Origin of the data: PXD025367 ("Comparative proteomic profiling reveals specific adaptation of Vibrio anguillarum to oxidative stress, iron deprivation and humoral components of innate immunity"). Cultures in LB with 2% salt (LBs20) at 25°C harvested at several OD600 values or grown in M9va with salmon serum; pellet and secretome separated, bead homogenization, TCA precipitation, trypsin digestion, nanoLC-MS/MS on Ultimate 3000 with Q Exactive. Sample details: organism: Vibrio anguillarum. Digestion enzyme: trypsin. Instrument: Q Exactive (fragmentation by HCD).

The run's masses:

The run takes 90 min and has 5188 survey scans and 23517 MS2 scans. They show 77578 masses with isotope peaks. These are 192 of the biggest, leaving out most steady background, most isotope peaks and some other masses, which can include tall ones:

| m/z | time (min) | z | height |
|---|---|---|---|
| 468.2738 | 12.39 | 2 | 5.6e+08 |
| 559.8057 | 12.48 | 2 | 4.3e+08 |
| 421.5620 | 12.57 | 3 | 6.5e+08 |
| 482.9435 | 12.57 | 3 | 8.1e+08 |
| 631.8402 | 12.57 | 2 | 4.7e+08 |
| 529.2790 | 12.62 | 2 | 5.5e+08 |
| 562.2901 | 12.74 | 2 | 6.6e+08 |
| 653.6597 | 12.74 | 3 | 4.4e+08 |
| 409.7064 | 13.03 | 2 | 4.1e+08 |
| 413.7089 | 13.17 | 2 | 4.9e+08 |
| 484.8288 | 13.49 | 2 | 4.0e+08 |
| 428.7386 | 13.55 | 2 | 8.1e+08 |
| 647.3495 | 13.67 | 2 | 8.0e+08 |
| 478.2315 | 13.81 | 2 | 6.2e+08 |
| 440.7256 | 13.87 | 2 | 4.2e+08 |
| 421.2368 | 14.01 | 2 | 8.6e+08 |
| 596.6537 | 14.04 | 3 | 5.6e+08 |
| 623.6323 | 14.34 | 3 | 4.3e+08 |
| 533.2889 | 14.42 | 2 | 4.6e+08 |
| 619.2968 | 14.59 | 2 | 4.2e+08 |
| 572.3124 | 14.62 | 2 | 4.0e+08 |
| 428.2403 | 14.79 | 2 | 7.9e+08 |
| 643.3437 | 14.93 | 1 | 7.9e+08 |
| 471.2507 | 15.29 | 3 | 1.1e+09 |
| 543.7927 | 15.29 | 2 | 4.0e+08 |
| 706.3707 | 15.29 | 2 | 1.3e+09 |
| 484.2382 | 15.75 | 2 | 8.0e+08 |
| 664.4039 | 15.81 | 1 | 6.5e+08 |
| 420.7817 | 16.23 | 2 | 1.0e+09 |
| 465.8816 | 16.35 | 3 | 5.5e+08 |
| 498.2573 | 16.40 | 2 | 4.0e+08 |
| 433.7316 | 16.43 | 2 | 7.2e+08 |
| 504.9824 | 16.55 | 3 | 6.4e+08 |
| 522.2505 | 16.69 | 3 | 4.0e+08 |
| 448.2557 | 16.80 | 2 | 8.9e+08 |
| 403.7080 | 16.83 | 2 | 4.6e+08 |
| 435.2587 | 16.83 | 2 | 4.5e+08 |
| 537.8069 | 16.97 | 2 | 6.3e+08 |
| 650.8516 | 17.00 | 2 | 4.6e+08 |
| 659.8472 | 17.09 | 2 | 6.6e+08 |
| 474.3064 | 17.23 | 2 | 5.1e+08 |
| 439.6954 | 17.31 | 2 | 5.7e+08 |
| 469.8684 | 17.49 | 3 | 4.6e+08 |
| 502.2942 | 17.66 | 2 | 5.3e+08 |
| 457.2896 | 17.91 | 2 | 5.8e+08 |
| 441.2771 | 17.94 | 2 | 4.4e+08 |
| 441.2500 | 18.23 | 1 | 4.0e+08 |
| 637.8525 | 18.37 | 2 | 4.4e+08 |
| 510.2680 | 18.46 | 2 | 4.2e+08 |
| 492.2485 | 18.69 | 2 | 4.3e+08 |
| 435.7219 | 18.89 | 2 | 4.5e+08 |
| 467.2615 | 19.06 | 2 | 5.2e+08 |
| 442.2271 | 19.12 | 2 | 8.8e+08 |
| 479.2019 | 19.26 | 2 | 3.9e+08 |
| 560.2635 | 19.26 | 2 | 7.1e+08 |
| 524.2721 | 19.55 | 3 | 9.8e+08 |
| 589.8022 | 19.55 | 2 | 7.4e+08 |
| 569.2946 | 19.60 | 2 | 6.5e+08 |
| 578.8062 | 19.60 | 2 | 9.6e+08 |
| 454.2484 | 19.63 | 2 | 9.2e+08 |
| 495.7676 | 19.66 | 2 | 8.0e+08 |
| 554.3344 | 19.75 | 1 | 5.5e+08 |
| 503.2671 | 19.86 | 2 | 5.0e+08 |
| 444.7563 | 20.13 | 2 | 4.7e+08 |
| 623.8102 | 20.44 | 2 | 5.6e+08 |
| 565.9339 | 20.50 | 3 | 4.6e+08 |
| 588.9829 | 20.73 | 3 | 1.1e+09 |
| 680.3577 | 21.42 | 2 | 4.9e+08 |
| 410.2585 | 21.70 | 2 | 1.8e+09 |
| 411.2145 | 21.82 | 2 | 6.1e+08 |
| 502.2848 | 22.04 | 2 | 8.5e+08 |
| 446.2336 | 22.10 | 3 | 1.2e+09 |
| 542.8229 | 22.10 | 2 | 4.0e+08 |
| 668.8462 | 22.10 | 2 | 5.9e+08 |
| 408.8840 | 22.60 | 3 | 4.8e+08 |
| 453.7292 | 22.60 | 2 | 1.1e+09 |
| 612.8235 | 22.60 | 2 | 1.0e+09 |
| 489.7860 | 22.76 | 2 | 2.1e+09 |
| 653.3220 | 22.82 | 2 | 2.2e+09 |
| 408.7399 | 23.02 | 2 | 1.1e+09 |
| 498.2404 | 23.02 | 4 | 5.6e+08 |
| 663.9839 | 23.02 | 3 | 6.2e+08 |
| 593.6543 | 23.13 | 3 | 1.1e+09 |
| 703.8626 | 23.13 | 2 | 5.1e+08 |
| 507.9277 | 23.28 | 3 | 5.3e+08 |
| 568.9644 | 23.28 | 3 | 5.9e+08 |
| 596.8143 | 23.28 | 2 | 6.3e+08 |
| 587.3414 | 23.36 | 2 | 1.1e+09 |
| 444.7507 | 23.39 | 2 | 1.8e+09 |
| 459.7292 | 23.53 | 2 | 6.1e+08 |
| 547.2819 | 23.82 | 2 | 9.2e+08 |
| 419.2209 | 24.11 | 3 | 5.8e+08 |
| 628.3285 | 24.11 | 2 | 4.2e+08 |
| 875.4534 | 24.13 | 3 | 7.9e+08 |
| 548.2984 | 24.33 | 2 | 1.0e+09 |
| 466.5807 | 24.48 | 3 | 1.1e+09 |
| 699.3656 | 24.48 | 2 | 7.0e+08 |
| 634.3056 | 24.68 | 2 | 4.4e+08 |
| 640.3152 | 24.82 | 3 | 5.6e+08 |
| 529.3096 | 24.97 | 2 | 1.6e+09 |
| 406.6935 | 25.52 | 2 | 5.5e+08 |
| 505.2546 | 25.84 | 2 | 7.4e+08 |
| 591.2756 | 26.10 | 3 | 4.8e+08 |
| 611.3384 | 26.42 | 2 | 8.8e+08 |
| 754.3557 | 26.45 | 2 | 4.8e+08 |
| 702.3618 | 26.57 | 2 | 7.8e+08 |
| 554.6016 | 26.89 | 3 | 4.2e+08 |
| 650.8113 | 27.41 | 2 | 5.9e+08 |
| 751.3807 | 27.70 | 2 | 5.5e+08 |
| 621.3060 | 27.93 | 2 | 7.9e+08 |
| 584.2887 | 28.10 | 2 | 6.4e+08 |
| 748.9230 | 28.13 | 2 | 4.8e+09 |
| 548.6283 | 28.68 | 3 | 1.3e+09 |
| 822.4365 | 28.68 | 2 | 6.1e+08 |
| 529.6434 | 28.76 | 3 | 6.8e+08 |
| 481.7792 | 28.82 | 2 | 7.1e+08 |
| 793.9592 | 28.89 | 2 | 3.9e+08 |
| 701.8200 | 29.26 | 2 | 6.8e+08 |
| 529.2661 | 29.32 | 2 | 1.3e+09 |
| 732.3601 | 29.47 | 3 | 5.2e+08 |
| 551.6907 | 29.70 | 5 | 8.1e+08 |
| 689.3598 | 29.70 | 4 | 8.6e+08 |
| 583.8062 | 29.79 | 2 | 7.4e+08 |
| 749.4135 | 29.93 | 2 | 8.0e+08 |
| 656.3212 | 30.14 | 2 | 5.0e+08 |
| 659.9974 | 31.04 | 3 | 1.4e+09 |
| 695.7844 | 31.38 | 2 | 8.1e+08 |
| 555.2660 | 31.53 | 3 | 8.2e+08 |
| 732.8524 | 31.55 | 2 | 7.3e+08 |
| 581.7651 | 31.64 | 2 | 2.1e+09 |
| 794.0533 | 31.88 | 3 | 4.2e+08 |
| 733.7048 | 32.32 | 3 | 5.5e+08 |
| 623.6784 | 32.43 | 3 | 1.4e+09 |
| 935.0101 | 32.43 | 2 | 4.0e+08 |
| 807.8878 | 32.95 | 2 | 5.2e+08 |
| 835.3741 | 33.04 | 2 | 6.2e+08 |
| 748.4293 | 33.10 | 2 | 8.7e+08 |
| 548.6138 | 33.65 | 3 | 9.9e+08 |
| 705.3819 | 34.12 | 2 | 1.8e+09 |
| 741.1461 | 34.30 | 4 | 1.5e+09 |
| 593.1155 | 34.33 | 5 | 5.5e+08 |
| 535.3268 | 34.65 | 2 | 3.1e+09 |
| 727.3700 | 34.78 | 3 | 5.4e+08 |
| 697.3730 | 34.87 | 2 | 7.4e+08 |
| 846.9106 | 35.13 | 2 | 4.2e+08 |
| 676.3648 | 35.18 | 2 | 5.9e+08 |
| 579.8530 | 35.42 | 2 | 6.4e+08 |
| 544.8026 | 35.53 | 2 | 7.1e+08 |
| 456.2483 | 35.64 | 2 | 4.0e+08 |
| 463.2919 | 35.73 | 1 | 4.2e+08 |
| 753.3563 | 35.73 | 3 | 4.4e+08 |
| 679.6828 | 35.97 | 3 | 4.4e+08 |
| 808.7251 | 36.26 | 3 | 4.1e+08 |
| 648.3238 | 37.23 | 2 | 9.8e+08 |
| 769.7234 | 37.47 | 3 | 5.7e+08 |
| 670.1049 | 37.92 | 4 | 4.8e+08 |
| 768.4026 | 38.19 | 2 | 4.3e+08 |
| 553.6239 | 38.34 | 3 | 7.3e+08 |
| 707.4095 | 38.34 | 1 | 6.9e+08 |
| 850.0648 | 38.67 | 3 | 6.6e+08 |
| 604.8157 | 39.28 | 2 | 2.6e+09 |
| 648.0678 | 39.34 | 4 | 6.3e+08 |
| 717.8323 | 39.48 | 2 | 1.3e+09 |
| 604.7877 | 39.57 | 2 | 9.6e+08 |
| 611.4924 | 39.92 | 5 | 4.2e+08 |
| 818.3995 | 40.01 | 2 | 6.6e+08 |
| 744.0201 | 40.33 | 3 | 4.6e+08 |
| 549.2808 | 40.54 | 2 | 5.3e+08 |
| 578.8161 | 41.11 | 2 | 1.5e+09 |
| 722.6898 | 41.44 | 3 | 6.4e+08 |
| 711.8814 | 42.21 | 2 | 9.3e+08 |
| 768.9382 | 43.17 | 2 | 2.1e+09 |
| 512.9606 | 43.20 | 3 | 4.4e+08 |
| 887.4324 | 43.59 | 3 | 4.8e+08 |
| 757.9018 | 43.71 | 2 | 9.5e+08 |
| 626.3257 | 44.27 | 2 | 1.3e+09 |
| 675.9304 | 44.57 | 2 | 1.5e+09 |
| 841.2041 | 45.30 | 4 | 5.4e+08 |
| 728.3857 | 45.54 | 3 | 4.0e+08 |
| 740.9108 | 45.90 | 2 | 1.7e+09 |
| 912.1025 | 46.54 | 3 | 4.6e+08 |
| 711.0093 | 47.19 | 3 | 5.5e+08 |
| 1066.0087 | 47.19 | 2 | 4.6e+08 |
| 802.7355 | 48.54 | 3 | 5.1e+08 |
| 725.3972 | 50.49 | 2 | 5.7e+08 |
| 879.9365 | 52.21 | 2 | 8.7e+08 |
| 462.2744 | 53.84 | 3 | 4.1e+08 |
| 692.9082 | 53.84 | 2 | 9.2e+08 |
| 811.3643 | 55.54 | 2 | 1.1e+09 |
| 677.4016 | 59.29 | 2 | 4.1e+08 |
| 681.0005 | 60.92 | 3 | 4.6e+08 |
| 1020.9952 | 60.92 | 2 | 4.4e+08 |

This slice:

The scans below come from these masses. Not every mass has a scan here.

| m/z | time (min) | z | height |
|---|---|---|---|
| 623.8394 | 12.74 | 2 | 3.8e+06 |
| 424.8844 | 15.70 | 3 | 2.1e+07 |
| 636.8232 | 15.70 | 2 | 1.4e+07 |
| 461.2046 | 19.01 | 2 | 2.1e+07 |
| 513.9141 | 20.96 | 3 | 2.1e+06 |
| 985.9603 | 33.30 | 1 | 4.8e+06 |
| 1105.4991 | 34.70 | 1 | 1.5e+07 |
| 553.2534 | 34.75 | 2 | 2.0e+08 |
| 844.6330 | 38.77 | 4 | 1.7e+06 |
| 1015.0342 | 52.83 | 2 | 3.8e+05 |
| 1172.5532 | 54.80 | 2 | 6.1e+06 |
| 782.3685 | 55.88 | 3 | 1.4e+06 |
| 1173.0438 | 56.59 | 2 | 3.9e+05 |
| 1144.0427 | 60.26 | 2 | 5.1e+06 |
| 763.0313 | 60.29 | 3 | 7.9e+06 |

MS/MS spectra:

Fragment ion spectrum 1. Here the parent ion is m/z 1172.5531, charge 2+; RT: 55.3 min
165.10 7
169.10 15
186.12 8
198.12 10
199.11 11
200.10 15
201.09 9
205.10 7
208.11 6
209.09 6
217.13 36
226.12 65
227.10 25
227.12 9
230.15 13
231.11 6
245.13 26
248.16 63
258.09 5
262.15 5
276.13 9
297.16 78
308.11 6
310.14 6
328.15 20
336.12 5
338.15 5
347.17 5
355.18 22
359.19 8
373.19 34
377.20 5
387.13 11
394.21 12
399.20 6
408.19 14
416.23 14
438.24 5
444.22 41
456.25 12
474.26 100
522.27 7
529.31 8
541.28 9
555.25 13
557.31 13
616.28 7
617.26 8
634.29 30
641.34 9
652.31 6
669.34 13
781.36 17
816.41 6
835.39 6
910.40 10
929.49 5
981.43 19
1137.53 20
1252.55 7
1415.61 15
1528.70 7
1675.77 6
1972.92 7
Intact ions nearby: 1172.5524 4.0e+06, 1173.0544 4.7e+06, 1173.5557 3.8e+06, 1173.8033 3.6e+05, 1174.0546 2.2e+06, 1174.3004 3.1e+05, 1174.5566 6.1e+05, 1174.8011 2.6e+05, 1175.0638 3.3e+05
Peptide matches:
* FPQPAQFIYDGVAEFC[+57.0215]PETK (prob. 99%)
Peaks accounted for:
| m/z | ion |
|---|---|
| 248.16 | y2 |
| 377.20 | y3 |
| 474.26 | y4 |
| 634.29 | y5 |
| 781.36 | y6 |
| 910.40 | y7 |
| 981.43 | y8 |
| 1137.53 | y10 |
| 1252.55 | y11 |
| 1415.61 | y12 |
| 1528.70 | y13 |
| 1675.77 | y14 |
| 245.13 | b2 |
| 373.19 | b3 |
| 541.28 | b5 |
| 669.34 | b6 |
| 816.41 | b7 |
| 929.49 | b8 |
| 230.15 | y2-H2O |
| 359.19 | y3-H2O |
| 456.25 | y4-H2O |
| 616.28 | y5-H2O |
| 617.26 | y5-NH3 |
| 227.12 | b2-H2O |
| 355.18 | b3-H2O |
| 652.31 | b6-NH3 |
| 217.13 | a2 |
| 641.34 | a6 |
| 169.10 | int(PA) |
| 198.12 | int(PQ-CO) |
| 199.11 | int(PE-CO) |
| 200.10 | int(AQ) |
| 201.09 | int(AE) |
| 209.09 | int(PE-H2O) |
| 226.12 | int(PQ) |
| 227.10 | int(PE) |
| 258.09 | int(C[+57.0215]P) |
| 276.13 | int(QF) |
| 297.16 | int(QPA) |
| 308.11 | int(FC[+57.0215]) |
| 310.14 | int(PET-H2O) |
| 328.15 | int(PET) |
| 336.12 | int(YDG) |
| 347.17 | int(AQF) |
| 387.13 | int(C[+57.0215]PE) |
| 394.21 | int(PQPA) |
| 444.22 | int(PAQF) |
| 522.27 | int(PQPAQ) |
| 557.31 | int(PAQFI) |

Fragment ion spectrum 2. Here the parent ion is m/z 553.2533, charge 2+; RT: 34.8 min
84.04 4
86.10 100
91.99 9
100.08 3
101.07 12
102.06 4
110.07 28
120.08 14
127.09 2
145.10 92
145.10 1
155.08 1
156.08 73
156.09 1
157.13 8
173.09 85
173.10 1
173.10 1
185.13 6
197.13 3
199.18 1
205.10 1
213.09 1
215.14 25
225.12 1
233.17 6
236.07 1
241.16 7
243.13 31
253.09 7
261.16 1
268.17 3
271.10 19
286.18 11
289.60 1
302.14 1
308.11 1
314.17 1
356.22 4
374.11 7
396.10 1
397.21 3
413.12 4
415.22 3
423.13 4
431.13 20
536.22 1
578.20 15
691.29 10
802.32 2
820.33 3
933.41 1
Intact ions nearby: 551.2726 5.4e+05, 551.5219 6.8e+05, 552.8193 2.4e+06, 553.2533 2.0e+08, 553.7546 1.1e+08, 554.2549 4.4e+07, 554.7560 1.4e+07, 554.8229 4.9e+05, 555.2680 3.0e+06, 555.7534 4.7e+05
Peptide matches:
* TALELFGCDH (prob. 99%)
Peaks accounted for:
| m/z | ion |
|---|---|
| 156.08 | y1 |
| 271.10 | y2 |
| 374.11 | y3 |
| 431.13 | y4 |
| 578.20 | y5 |
| 289.60 | y5++ |
| 691.29 | y6 |
| 820.33 | y7 |
| 933.41 | y8 |
| 173.09 | b2 |
| 286.18 | b3 |
| 415.22 | b4 |
| 253.09 | y2-H2O |
| 413.12 | y4-H2O |
| 802.32 | y7-H2O |
| 155.08 | b2-H2O |
| 268.17 | b3-H2O |
| 397.21 | b4-H2O |
| 145.10 | a2 |
| 157.13 | int(AL-CO) |
| 185.13 | int(AL) |
| 205.10 | int(FG) |
| 215.14 | int(LE-CO) |
| 225.12 | int(LE-H2O) |
| 233.17 | int(LF-CO) |
| 243.13 | int(LE) |
| 261.16 | int(LF) |
| 308.11 | int(FGC) |
| 314.17 | int(ALE) |
| 356.22 | int(LEL) |
| 423.13 | int(FGCD) |
| 84.04 | immonium E-H2O |
| 86.10 | immonium L/I |
| 102.06 | immonium E |
| 110.07 | immonium H |
| 120.08 | immonium F |

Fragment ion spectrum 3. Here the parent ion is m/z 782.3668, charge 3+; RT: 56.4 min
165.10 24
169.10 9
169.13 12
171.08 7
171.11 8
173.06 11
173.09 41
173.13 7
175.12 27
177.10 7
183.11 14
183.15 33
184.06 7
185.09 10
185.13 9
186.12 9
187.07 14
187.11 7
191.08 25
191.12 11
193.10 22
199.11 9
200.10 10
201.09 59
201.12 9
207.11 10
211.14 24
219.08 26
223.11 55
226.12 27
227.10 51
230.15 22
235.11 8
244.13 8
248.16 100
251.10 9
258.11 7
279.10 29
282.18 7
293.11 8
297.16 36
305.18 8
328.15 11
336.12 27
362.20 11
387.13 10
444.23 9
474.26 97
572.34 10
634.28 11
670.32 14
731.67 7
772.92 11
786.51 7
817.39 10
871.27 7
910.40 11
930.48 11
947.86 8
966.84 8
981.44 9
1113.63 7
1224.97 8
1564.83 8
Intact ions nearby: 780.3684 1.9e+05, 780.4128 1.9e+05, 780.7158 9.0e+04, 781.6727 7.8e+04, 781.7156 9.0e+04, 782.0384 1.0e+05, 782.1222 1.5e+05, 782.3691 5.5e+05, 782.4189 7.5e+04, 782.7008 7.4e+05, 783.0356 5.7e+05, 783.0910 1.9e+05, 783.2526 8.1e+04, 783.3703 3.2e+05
Against scan 1, the neutral mass is about 0.99 Da heavier. Shared peaks include scan 1's y2, y4, y5, y7 and y8. Shifted by that mass: that scan's b6 to 670.32, b7 to 817.39, b8 to 930.48.
Peptide matches:
* FPQPAQ[+0.9840]FIYDGVAEFC[+57.0215]PETK (prob. 50%)
* FPQ[+0.9840]PAQFIYDGVAEFC[+57.0215]PETK (prob. 35%)
Fragments explained for the first candidate:
| m/z | ion |
|---|---|
| 248.16 | y2 |
| 474.26 | y4 |
| 634.28 | y5 |
| 910.40 | y7 |
| 981.44 | y8 |
| 670.32 | b6 |
| 817.39 | b7 |
| 930.48 | b8 |
| 230.15 | y2-H2O |
| 297.16 | int(QPA) |
| 328.15 | int(PET) |
| 336.12 | int(YDG) |
| 387.13 | int(C[+57.0215]PE) |

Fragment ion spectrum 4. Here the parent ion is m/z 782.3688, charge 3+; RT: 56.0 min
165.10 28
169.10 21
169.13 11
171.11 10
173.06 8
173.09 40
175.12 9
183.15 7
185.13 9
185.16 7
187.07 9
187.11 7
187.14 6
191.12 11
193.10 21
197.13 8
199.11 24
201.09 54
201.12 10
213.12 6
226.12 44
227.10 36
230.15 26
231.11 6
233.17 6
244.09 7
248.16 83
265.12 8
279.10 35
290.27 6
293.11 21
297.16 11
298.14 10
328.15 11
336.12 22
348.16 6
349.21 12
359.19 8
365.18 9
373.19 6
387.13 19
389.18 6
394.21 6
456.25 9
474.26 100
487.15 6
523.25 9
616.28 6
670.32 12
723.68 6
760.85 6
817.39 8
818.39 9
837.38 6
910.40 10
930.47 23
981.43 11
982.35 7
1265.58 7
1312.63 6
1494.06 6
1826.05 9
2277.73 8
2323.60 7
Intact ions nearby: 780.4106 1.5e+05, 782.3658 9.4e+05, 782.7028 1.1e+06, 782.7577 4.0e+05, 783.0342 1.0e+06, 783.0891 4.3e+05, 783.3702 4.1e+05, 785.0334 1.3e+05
Relative to scan 1, the neutral mass is about 0.99 Da heavier. The peaks in common include that scan's b3, y2, y4, y7 and y8. Moved by the same mass: scan 1's b6 to 670.32, b7 to 817.39, b8 to 930.47.
Peptide matches:
* FPQPAQ[+0.9840]FIYDGVAEFC[+57.0215]PETK (prob. 85%)
Peaks accounted for:
| m/z | ion |
|---|---|
| 248.16 | y2 |
| 474.26 | y4 |
| 910.40 | y7 |
| 981.43 | y8 |
| 373.19 | b3 |
| 670.32 | b6 |
| 817.39 | b7 |
| 930.47 | b8 |
| 1265.58 | b11 |
| 230.15 | y2-H2O |
| 359.19 | y3-H2O |
| 456.25 | y4-H2O |
| 616.28 | y5-H2O |
| 297.16 | int(QPA) |
| 298.14 | int(PAQ[+0.9840]) |
| 328.15 | int(PET) |
| 336.12 | int(YDG) |
| 348.16 | int(AQ[+0.9840]F) |
| 387.13 | int(C[+57.0215]PE) |
| 394.21 | int(PQPA) |
| 523.25 | int(PQPAQ[+0.9840]) |

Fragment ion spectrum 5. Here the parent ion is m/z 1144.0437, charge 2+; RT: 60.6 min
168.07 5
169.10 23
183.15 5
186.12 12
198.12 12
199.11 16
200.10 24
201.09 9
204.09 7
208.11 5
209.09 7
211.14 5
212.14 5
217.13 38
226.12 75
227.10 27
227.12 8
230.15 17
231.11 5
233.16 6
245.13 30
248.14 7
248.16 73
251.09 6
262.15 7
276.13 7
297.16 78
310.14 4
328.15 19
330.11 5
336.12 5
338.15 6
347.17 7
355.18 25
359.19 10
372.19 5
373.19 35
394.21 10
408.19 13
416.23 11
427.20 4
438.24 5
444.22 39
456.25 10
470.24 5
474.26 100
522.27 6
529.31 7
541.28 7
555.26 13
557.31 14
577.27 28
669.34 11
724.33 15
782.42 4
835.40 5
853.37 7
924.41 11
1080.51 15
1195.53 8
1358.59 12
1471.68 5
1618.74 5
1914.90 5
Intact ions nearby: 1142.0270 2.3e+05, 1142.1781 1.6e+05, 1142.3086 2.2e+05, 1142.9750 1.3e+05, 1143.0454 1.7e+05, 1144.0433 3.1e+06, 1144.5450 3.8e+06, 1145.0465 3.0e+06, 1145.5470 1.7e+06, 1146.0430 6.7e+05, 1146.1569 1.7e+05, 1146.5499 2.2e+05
Relative to scan 1, the neutral mass is about 57.02 Da lighter. Shared peaks include scan 1's b2, b3, b5, b6, y2 and y4. Moved by the same mass: scan 1's y5 to 577.27, y6 to 724.33, y7 to 853.37, y8 to 924.41, y10 to 1080.51.
Peptide matches:
* FPQPAQFIYDGVAEFCPETK (prob. 99%)
Peaks accounted for:
| m/z | ion |
|---|---|
| 248.16 | y2 |
| 474.26 | y4 |
| 577.27 | y5 |
| 724.33 | y6 |
| 853.37 | y7 |
| 924.41 | y8 |
| 1080.51 | y10 |
| 1195.53 | y11 |
| 1358.59 | y12 |
| 1471.68 | y13 |
| 1618.74 | y14 |
| 1914.90 | y17 |
| 245.13 | b2 |
| 373.19 | b3 |
| 470.24 | b4 |
| 541.28 | b5 |
| 669.34 | b6 |
| 230.15 | y2-H2O |
| 359.19 | y3-H2O |
| 456.25 | y4-H2O |
| 227.12 | b2-H2O |
| 355.18 | b3-H2O |
| 217.13 | a2 |
| 169.10 | int(PA) |
| 198.12 | int(PQ-CO) |
| 199.11 | int(PE-CO) |
| 200.10 | int(AQ) |
| 201.09 | int(AE) |
| 209.09 | int(PE-H2O) |
| 226.12 | int(PQ) |
| 227.10 | int(PE) |
| 248.14 | int(QF-CO) |
| 251.09 | int(FC) |
| 276.13 | int(QF) |
| 297.16 | int(QPA) |
| 310.14 | int(PET-H2O) |
| 328.15 | int(PET) |
| 330.11 | int(CPE) |
| 336.12 | int(YDG) |
| 347.17 | int(AQF) |
| 394.21 | int(PQPA) |
| 444.22 | int(PAQF) |
| 522.27 | int(PQPAQ) |
| 557.31 | int(PAQFI) |

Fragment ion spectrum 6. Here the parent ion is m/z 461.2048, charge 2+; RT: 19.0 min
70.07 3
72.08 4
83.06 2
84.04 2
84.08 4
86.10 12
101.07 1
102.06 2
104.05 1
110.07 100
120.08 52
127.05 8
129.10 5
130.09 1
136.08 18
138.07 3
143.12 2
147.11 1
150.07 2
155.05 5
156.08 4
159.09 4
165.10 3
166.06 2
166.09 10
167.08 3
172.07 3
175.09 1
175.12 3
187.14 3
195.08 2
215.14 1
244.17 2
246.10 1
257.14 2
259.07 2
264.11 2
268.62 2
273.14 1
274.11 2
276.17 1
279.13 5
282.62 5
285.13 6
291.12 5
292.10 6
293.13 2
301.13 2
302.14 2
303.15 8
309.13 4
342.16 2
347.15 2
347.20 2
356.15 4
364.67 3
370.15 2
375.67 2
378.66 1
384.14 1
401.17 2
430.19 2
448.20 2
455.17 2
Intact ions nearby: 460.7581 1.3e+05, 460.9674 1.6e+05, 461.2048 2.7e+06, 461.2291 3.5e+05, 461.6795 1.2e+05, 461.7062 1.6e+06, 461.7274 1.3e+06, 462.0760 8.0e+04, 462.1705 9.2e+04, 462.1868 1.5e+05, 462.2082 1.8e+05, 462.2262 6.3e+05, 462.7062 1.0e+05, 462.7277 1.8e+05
Peptide matches:
* GNHYFHF (prob. 65%)
Peaks accounted for:
| m/z | ion |
|---|---|
| 166.09 | y1 |
| 303.15 | y2 |
| 375.67 | y5++ |
| 172.07 | b2 |
| 309.13 | b3 |
| 378.66 | b6++ |
| 285.13 | y2-H2O |
| 155.05 | b2-NH3 |
| 291.12 | b3-H2O |
| 292.10 | b3-NH3 |
| 455.17 | b4-NH3 |
| 301.13 | b5-H2O++ |
| 370.15 | b6-NH3++ |
| 448.20 | int(HYF) |
| 110.07 | immonium H |
| 120.08 | immonium F |
| 136.08 | immonium Y |

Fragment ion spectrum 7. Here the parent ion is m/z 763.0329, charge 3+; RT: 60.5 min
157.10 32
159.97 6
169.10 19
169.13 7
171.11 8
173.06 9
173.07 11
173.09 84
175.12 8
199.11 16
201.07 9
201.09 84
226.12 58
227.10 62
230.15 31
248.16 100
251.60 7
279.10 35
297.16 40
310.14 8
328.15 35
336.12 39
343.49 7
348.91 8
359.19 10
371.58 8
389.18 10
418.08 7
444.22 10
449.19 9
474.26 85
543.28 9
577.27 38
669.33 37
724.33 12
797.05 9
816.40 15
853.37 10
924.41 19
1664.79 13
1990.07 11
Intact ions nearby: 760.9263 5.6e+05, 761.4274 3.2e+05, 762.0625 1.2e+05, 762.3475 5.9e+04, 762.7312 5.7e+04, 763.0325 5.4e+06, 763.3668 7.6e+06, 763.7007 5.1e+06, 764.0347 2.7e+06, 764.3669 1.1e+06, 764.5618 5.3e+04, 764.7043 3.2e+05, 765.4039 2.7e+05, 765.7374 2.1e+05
Same neutral mass as scan 5, at another charge and at about the same time. The peaks in common include scan 5's b6, y2, y4, y5, y6, y7 and y8.
Peptide matches:
* FPQPAQFIYDGVAEFCPETK (prob. 90%)
Peaks accounted for:
| m/z | ion |
|---|---|
| 248.16 | y2 |
| 474.26 | y4 |
| 577.27 | y5 |
| 724.33 | y6 |
| 853.37 | y7 |
| 924.41 | y8 |
| 669.33 | b6 |
| 816.40 | b7 |
| 230.15 | y2-H2O |
| 359.19 | y3-H2O |
| 297.16 | int(QPA) |
| 310.14 | int(PET-H2O) |
| 328.15 | int(PET) |
| 336.12 | int(YDG) |
| 444.22 | int(PAQF) |

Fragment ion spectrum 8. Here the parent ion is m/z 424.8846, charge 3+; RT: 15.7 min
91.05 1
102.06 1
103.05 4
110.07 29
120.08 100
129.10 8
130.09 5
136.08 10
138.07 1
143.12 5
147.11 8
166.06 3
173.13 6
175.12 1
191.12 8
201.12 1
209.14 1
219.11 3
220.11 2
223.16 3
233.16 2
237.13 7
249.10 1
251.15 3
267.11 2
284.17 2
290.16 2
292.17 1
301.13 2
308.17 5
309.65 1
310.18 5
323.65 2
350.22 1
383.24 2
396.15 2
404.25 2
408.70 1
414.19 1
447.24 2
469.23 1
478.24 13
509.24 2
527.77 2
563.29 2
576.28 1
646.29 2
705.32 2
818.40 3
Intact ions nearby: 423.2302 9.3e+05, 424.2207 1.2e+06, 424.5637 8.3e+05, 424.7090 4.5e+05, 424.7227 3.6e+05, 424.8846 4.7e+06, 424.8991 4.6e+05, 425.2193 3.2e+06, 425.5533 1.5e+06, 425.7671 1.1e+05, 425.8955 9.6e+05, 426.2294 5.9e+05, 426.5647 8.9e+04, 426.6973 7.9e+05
Peptide matches:
* FAVHLEEHYK (prob. 99%)
Peaks accounted for:
| m/z | ion |
|---|---|
| 147.11 | y1 |
| 310.18 | y2 |
| 447.24 | y3 |
| 576.28 | y4 |
| 705.32 | y5 |
| 818.40 | y6 |
| 478.24 | y7++ |
| 527.77 | y8++ |
| 563.29 | y9++ |
| 219.11 | b2 |
| 129.10 | y1-H2O |
| 130.09 | y1-NH3 |
| 292.17 | y2-H2O |
| 469.23 | y7-H2O++ |
| 191.12 | a2 |
| 209.14 | int(VH-CO) |
| 223.16 | int(HL-CO) |
| 237.13 | int(VH) |
| 249.10 | int(EH-H2O) |
| 251.15 | int(HL) |
| 267.11 | int(EH) |
| 301.13 | int(HY) |
| 308.17 | int(AVH) |
| 350.22 | int(VHL) |
| 396.15 | int(EEH) |
| 509.24 | int(HLEE) |
| 102.06 | immonium E |
| 110.07 | immonium H |
| 120.08 | immonium F |
| 136.08 | immonium Y |

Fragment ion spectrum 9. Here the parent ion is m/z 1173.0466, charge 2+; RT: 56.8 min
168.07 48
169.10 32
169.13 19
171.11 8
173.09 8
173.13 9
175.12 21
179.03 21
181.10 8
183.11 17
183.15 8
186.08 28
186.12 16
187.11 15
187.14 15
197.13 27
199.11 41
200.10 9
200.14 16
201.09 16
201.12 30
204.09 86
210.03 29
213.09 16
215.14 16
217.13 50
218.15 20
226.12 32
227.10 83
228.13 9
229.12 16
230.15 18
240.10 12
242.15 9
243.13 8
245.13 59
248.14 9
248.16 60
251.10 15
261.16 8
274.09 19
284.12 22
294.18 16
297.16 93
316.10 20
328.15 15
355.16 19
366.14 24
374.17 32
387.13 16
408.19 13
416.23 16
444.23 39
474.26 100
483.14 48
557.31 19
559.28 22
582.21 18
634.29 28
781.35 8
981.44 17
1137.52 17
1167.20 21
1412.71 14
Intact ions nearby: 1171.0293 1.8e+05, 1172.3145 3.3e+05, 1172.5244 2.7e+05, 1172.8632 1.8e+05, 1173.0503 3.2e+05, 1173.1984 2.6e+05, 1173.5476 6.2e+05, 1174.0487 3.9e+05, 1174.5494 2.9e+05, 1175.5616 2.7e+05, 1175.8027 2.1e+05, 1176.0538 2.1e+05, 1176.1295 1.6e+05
The same neutral mass as scan 4, at another charge. A modification may sit on another residue here, which would move the fragments between the two sites. Shared peaks include scan 4's y2, y4 and y8.
Peptide matches:
* FPQ[+0.9840]PAQFIYDGVAEFC[+57.0215]PETK (prob. 85%)
Peaks accounted for:
| m/z | ion |
|---|---|
| 248.16 | y2 |
| 474.26 | y4 |
| 634.29 | y5 |
| 781.35 | y6 |
| 981.44 | y8 |
| 1137.52 | y10 |
| 245.13 | b2 |
| 374.17 | b3 |
| 230.15 | y2-H2O |
| 217.13 | a2 |
| 228.13 | int(GVA) |
| 297.16 | int(PAQ) |
| 328.15 | int(PET) |
| 387.13 | int(C[+57.0215]PE) |
| 444.23 | int(PAQF) |
| 557.31 | int(PAQFI) |

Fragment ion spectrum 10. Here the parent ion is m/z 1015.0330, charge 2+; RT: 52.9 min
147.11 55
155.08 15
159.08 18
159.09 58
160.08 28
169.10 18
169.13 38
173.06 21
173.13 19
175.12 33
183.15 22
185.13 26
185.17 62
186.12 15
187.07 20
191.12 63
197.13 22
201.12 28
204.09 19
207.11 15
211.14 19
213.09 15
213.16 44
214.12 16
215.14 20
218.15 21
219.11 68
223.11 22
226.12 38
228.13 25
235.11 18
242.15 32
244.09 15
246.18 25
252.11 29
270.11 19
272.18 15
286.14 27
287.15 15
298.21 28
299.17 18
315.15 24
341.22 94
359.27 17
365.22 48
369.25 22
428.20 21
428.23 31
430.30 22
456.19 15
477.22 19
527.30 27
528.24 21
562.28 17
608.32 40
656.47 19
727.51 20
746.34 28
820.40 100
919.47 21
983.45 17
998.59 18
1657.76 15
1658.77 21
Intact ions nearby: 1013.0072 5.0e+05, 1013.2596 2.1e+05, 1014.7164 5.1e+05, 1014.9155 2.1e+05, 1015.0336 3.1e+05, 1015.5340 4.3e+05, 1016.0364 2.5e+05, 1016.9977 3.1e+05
Peptide matches:
* VIQWLQNEVVPDGWFAK (prob. 99%)
Peaks accounted for:
| m/z | ion |
|---|---|
| 147.11 | y1 |
| 218.15 | y2 |
| 365.22 | y3 |
| 608.32 | y5 |
| 820.40 | y7 |
| 919.47 | y8 |
| 213.16 | b2 |
| 341.22 | b3 |
| 527.30 | b4 |
| 201.12 | y2-NH3 |
| 185.17 | a2 |
| 270.11 | int(PDG) |
| 428.23 | int(IQW) |
| 456.19 | int(PDGW) |
| 159.09 | immonium W |

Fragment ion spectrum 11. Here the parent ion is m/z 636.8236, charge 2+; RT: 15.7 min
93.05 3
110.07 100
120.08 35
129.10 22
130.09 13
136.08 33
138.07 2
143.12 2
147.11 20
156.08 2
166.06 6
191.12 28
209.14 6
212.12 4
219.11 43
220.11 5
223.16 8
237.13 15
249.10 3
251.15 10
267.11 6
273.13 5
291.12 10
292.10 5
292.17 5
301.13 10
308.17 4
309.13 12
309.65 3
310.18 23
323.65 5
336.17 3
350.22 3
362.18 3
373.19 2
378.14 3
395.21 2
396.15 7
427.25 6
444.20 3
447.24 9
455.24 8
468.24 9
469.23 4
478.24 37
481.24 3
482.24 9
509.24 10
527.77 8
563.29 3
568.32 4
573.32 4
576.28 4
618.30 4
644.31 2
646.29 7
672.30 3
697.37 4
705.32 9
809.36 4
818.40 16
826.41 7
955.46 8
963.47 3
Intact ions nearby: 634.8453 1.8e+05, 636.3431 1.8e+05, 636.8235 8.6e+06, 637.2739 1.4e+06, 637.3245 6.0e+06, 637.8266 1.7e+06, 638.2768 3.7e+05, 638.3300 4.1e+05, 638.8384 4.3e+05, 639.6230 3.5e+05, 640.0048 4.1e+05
Same neutral mass as scan 8, at another charge and at about the same time. Recurring here: scan 8's y2, y3, y4, y5, y6, y7++, y8++ and y9++.
Peptide matches:
* FAVHLEEHYK (prob. 99%)
Peaks accounted for:
| m/z | ion |
|---|---|
| 147.11 | y1 |
| 310.18 | y2 |
| 447.24 | y3 |
| 576.28 | y4 |
| 705.32 | y5 |
| 818.40 | y6 |
| 955.46 | y7 |
| 478.24 | y7++ |
| 527.77 | y8++ |
| 563.29 | y9++ |
| 219.11 | b2 |
| 455.24 | b4 |
| 568.32 | b5 |
| 697.37 | b6 |
| 826.41 | b7 |
| 963.47 | b8 |
| 482.24 | b8++ |
| 129.10 | y1-H2O |
| 130.09 | y1-NH3 |
| 292.17 | y2-H2O |
| 469.23 | y7-H2O++ |
| 191.12 | a2 |
| 427.25 | a4 |
| 209.14 | int(VH-CO) |
| 223.16 | int(HL-CO) |
| 237.13 | int(VH) |
| 249.10 | int(EH-H2O) |
| 251.15 | int(HL) |
| 267.11 | int(EH) |
| 273.13 | int(HY-CO) |
| 301.13 | int(HY) |
| 308.17 | int(AVH) |
| 350.22 | int(VHL) |
| 378.14 | int(EEH-H2O) |
| 396.15 | int(EEH) |
| 509.24 | int(HLEE) |
| 110.07 | immonium H |
| 120.08 | immonium F |
| 136.08 | immonium Y |

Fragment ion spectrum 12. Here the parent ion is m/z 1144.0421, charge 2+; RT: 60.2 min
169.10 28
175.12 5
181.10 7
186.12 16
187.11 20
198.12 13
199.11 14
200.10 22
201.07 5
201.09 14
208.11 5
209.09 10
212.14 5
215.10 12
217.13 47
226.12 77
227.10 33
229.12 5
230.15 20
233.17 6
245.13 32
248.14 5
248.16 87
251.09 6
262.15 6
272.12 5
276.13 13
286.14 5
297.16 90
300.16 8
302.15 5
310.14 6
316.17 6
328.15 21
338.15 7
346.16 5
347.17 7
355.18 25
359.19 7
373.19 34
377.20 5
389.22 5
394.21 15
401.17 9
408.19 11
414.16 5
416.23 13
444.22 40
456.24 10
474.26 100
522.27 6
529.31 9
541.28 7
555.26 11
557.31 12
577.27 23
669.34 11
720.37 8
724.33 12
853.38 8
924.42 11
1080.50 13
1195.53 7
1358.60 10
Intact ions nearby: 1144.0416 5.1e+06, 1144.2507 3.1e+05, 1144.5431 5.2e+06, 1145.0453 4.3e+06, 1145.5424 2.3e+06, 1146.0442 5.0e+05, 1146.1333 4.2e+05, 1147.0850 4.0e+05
Same precursor as scan 5 and at about the same time. Recurring here: that scan's y4, y5, y6, y7, y8, y10, y11 and y12.
Peptide matches:
* FPQPAQFIYDGVAEFCPETK (prob. 99%)
Peaks accounted for:
| m/z | ion |
|---|---|
| 248.16 | y2 |
| 377.20 | y3 |
| 474.26 | y4 |
| 577.27 | y5 |
| 724.33 | y6 |
| 853.38 | y7 |
| 924.42 | y8 |
| 1080.50 | y10 |
| 1195.53 | y11 |
| 1358.60 | y12 |
| 245.13 | b2 |
| 373.19 | b3 |
| 541.28 | b5 |
| 669.34 | b6 |
| 230.15 | y2-H2O |
| 359.19 | y3-H2O |
| 456.24 | y4-H2O |
| 355.18 | b3-H2O |
| 217.13 | a2 |
| 169.10 | int(PA) |
| 198.12 | int(PQ-CO) |
| 199.11 | int(PE-CO) |
| 200.10 | int(AQ) |
| 201.07 | int(CP) |
| 201.09 | int(AE) |
| 209.09 | int(PE-H2O) |
| 226.12 | int(PQ) |
| 227.10 | int(PE) |
| 248.14 | int(QF-CO) |
| 251.09 | int(FC) |
| 272.12 | int(DGV) |
| 276.13 | int(QF) |
| 297.16 | int(QPA) |
| 300.16 | int(VAE) |
| 310.14 | int(PET-H2O) |
| 328.15 | int(PET) |
| 347.17 | int(AQF) |
| 389.22 | int(QFI) |
| 394.21 | int(PQPA) |
| 444.22 | int(PAQF) |
| 522.27 | int(PQPAQ) |
| 557.31 | int(PAQFI) |
| 720.37 | int(PAQFIY) |

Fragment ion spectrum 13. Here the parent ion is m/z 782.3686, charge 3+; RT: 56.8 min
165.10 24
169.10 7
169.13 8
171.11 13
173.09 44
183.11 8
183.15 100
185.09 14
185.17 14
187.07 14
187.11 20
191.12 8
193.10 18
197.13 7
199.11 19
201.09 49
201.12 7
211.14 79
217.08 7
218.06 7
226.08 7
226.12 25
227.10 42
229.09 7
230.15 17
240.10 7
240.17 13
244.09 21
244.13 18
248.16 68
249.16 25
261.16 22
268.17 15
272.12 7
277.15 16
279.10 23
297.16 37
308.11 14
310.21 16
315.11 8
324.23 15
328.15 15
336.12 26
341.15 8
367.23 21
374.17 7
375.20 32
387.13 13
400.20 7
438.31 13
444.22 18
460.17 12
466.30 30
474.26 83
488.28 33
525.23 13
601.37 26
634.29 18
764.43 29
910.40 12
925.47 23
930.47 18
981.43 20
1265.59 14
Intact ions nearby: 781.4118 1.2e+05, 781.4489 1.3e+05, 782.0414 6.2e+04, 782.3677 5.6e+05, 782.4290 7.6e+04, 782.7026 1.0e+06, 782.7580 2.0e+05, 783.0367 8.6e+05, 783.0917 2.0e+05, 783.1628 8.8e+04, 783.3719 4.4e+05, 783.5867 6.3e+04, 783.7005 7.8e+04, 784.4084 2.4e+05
Same precursor as scan 4. A modification may sit on another residue here, which would move the fragments between the two sites. Shared peaks include that scan's b8, b11, y2, y4, y7 and y8.
Peptide matches:
* FPQ[+0.9840]PAQFIYDGVAEFC[+57.0215]PETK (prob. 80%)
* FPQPAQ[+0.9840]FIYDGVAEFC[+57.0215]PETK (prob. 5%)
Fragments explained for the first candidate:
| m/z | ion |
|---|---|
| 248.16 | y2 |
| 474.26 | y4 |
| 634.29 | y5 |
| 910.40 | y7 |
| 981.43 | y8 |
| 374.17 | b3 |
| 930.47 | b8 |
| 1265.59 | b11 |
| 230.15 | y2-H2O |
| 525.23 | b5-NH3 |

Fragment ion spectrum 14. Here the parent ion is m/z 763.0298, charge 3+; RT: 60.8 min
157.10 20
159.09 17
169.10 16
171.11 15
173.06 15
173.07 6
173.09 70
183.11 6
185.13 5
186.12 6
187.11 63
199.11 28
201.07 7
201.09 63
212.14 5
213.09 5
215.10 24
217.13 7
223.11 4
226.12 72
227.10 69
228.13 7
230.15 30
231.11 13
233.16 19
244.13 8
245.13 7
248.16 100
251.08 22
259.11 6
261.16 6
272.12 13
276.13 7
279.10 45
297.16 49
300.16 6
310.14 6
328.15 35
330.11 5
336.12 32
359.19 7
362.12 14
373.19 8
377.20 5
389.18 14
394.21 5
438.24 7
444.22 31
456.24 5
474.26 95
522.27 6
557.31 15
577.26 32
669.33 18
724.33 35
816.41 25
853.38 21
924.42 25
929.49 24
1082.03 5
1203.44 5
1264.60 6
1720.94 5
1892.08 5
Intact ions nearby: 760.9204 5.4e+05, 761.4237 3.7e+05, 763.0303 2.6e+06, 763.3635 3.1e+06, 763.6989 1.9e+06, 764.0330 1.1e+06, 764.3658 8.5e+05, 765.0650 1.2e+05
The same neutral mass as scan 12, at another charge. Recurring here: that scan's b6, y2, y3, y4, y5, y6, y7 and y8.
Peptide matches:
* FPQPAQFIYDGVAEFCPETK (prob. 99%)
Peaks accounted for:
| m/z | ion |
|---|---|
| 248.16 | y2 |
| 377.20 | y3 |
| 474.26 | y4 |
| 577.26 | y5 |
| 724.33 | y6 |
| 853.38 | y7 |
| 924.42 | y8 |
| 245.13 | b2 |
| 373.19 | b3 |
| 669.33 | b6 |
| 816.41 | b7 |
| 929.49 | b8 |
| 1264.60 | b11 |
| 230.15 | y2-H2O |
| 359.19 | y3-H2O |
| 456.24 | y4-H2O |
| 217.13 | a2 |
| 228.13 | int(GVA) |
| 272.12 | int(DGV) |
| 297.16 | int(QPA) |
| 300.16 | int(VAE) |
| 310.14 | int(PET-H2O) |
| 328.15 | int(PET) |
| 330.11 | int(CPE) |
| 336.12 | int(YDG) |
| 394.21 | int(PQPA) |
| 444.22 | int(PAQF) |
| 522.27 | int(PQPAQ) |
| 557.31 | int(PAQFI) |

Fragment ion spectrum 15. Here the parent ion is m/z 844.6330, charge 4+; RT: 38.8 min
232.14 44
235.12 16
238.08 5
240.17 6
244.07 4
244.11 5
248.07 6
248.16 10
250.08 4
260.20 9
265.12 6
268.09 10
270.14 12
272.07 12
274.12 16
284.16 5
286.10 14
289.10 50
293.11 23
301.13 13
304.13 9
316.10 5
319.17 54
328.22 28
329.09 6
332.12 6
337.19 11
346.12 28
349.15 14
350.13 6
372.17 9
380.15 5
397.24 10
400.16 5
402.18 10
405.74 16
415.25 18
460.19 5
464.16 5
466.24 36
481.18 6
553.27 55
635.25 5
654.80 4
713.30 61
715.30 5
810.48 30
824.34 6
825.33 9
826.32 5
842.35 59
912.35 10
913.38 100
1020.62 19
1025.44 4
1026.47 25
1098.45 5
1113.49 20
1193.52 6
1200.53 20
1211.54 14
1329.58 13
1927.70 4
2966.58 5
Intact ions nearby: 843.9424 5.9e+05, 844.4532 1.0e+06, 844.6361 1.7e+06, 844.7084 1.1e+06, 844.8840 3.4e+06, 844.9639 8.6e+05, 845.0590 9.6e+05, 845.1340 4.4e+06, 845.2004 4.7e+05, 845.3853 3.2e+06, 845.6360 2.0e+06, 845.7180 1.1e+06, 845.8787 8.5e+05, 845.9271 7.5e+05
Peptide matches:
* TILSPDTDHC[+57.0215]VSVLC[+57.0215]QGYESSLAEC[+57.0215]SFSGR (prob. 90%)
Peaks accounted for:
| m/z | ion |
|---|---|
| 232.14 | y2 |
| 319.17 | y3 |
| 466.24 | y4 |
| 553.27 | y5 |
| 713.30 | y6 |
| 842.35 | y7 |
| 913.38 | y8 |
| 1026.47 | y9 |
| 1113.49 | y10 |
| 1200.53 | y11 |
| 1329.58 | y12 |
| 328.22 | b3 |
| 415.25 | b4 |
| 824.34 | y7-H2O |
| 825.33 | y7-NH3 |
| 397.24 | b4-H2O |
| 654.80 | b12-H2O++ |
| 248.07 | int(C[+57.0215]S) |
| 265.12 | int(YE-CO) |
| 274.12 | int(LC[+57.0215]) |
| 289.10 | int(C[+57.0215]Q) |
| 293.11 | int(YE) |
| 332.12 | int(GYE-H2O) |
| 346.12 | int(C[+57.0215]QG) |
| 349.15 | int(QGY) |
| 350.13 | int(GYE) |
| 380.15 | int(YES) |
| 402.18 | int(LC[+57.0215]Q) |

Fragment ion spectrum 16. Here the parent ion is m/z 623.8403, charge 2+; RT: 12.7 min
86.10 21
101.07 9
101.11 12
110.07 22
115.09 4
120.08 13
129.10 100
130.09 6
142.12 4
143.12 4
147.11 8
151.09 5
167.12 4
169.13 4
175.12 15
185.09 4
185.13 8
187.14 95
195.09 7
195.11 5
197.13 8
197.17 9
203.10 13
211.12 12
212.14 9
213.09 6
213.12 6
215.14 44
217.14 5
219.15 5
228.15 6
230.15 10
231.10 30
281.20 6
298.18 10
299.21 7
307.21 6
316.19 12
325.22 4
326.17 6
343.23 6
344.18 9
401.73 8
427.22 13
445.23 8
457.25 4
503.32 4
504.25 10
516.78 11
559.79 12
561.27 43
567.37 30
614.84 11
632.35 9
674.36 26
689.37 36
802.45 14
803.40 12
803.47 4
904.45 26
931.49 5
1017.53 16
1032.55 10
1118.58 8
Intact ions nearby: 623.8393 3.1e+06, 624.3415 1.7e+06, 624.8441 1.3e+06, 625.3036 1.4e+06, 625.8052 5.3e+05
Peptide matches:
* KTITELGGGGGTR (prob. 99%)
Peaks accounted for:
| m/z | ion |
|---|---|
| 175.12 | y1 |
| 504.25 | y6 |
| 561.27 | y7 |
| 674.36 | y8 |
| 803.40 | y9 |
| 904.45 | y10 |
| 1017.53 | y11 |
| 1118.58 | y12 |
| 559.79 | y12++ |
| 230.15 | b2 |
| 343.23 | b3 |
| 212.14 | b2-H2O |
| 213.12 | b2-NH3 |
| 325.22 | b3-H2O |
| 101.11 | a1 |
| 614.84 | prec-H2O++ |
| 298.18 | int(TIT-H2O) |
| 316.19 | int(TIT) |
| 326.17 | int(ITE-H2O) |
| 344.18 | int(ITE) |
| 445.23 | int(TITE) |
| 86.10 | immonium L/I |

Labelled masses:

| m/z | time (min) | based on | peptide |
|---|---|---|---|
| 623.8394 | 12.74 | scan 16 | KTITELGGGGGTR |
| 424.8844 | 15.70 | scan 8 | FAVHLEEHYK |
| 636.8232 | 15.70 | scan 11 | FAVHLEEHYK |
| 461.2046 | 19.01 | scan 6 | GNHYFHF (uncertain) |
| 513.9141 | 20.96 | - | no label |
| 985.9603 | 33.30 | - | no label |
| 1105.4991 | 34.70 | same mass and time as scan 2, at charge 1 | TALELFGCDH |
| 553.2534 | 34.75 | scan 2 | TALELFGCDH |
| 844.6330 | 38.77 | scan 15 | TILSPDTDHC[+57.0215]VSVLC[+57.0215]QGYESSLAEC[+57.0215]SFSGR |
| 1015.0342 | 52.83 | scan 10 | VIQWLQNEVVPDGWFAK |
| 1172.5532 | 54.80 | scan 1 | FPQPAQFIYDGVAEFC[+57.0215]PETK |
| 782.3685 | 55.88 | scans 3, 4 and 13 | FPQPAQ[+0.9840]FIYDGVAEFC[+57.0215]PETK |
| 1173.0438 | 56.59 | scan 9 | FPQ[+0.9840]PAQFIYDGVAEFC[+57.0215]PETK |
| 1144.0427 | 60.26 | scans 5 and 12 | FPQPAQFIYDGVAEFCPETK |
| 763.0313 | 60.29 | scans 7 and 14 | FPQPAQFIYDGVAEFCPETK |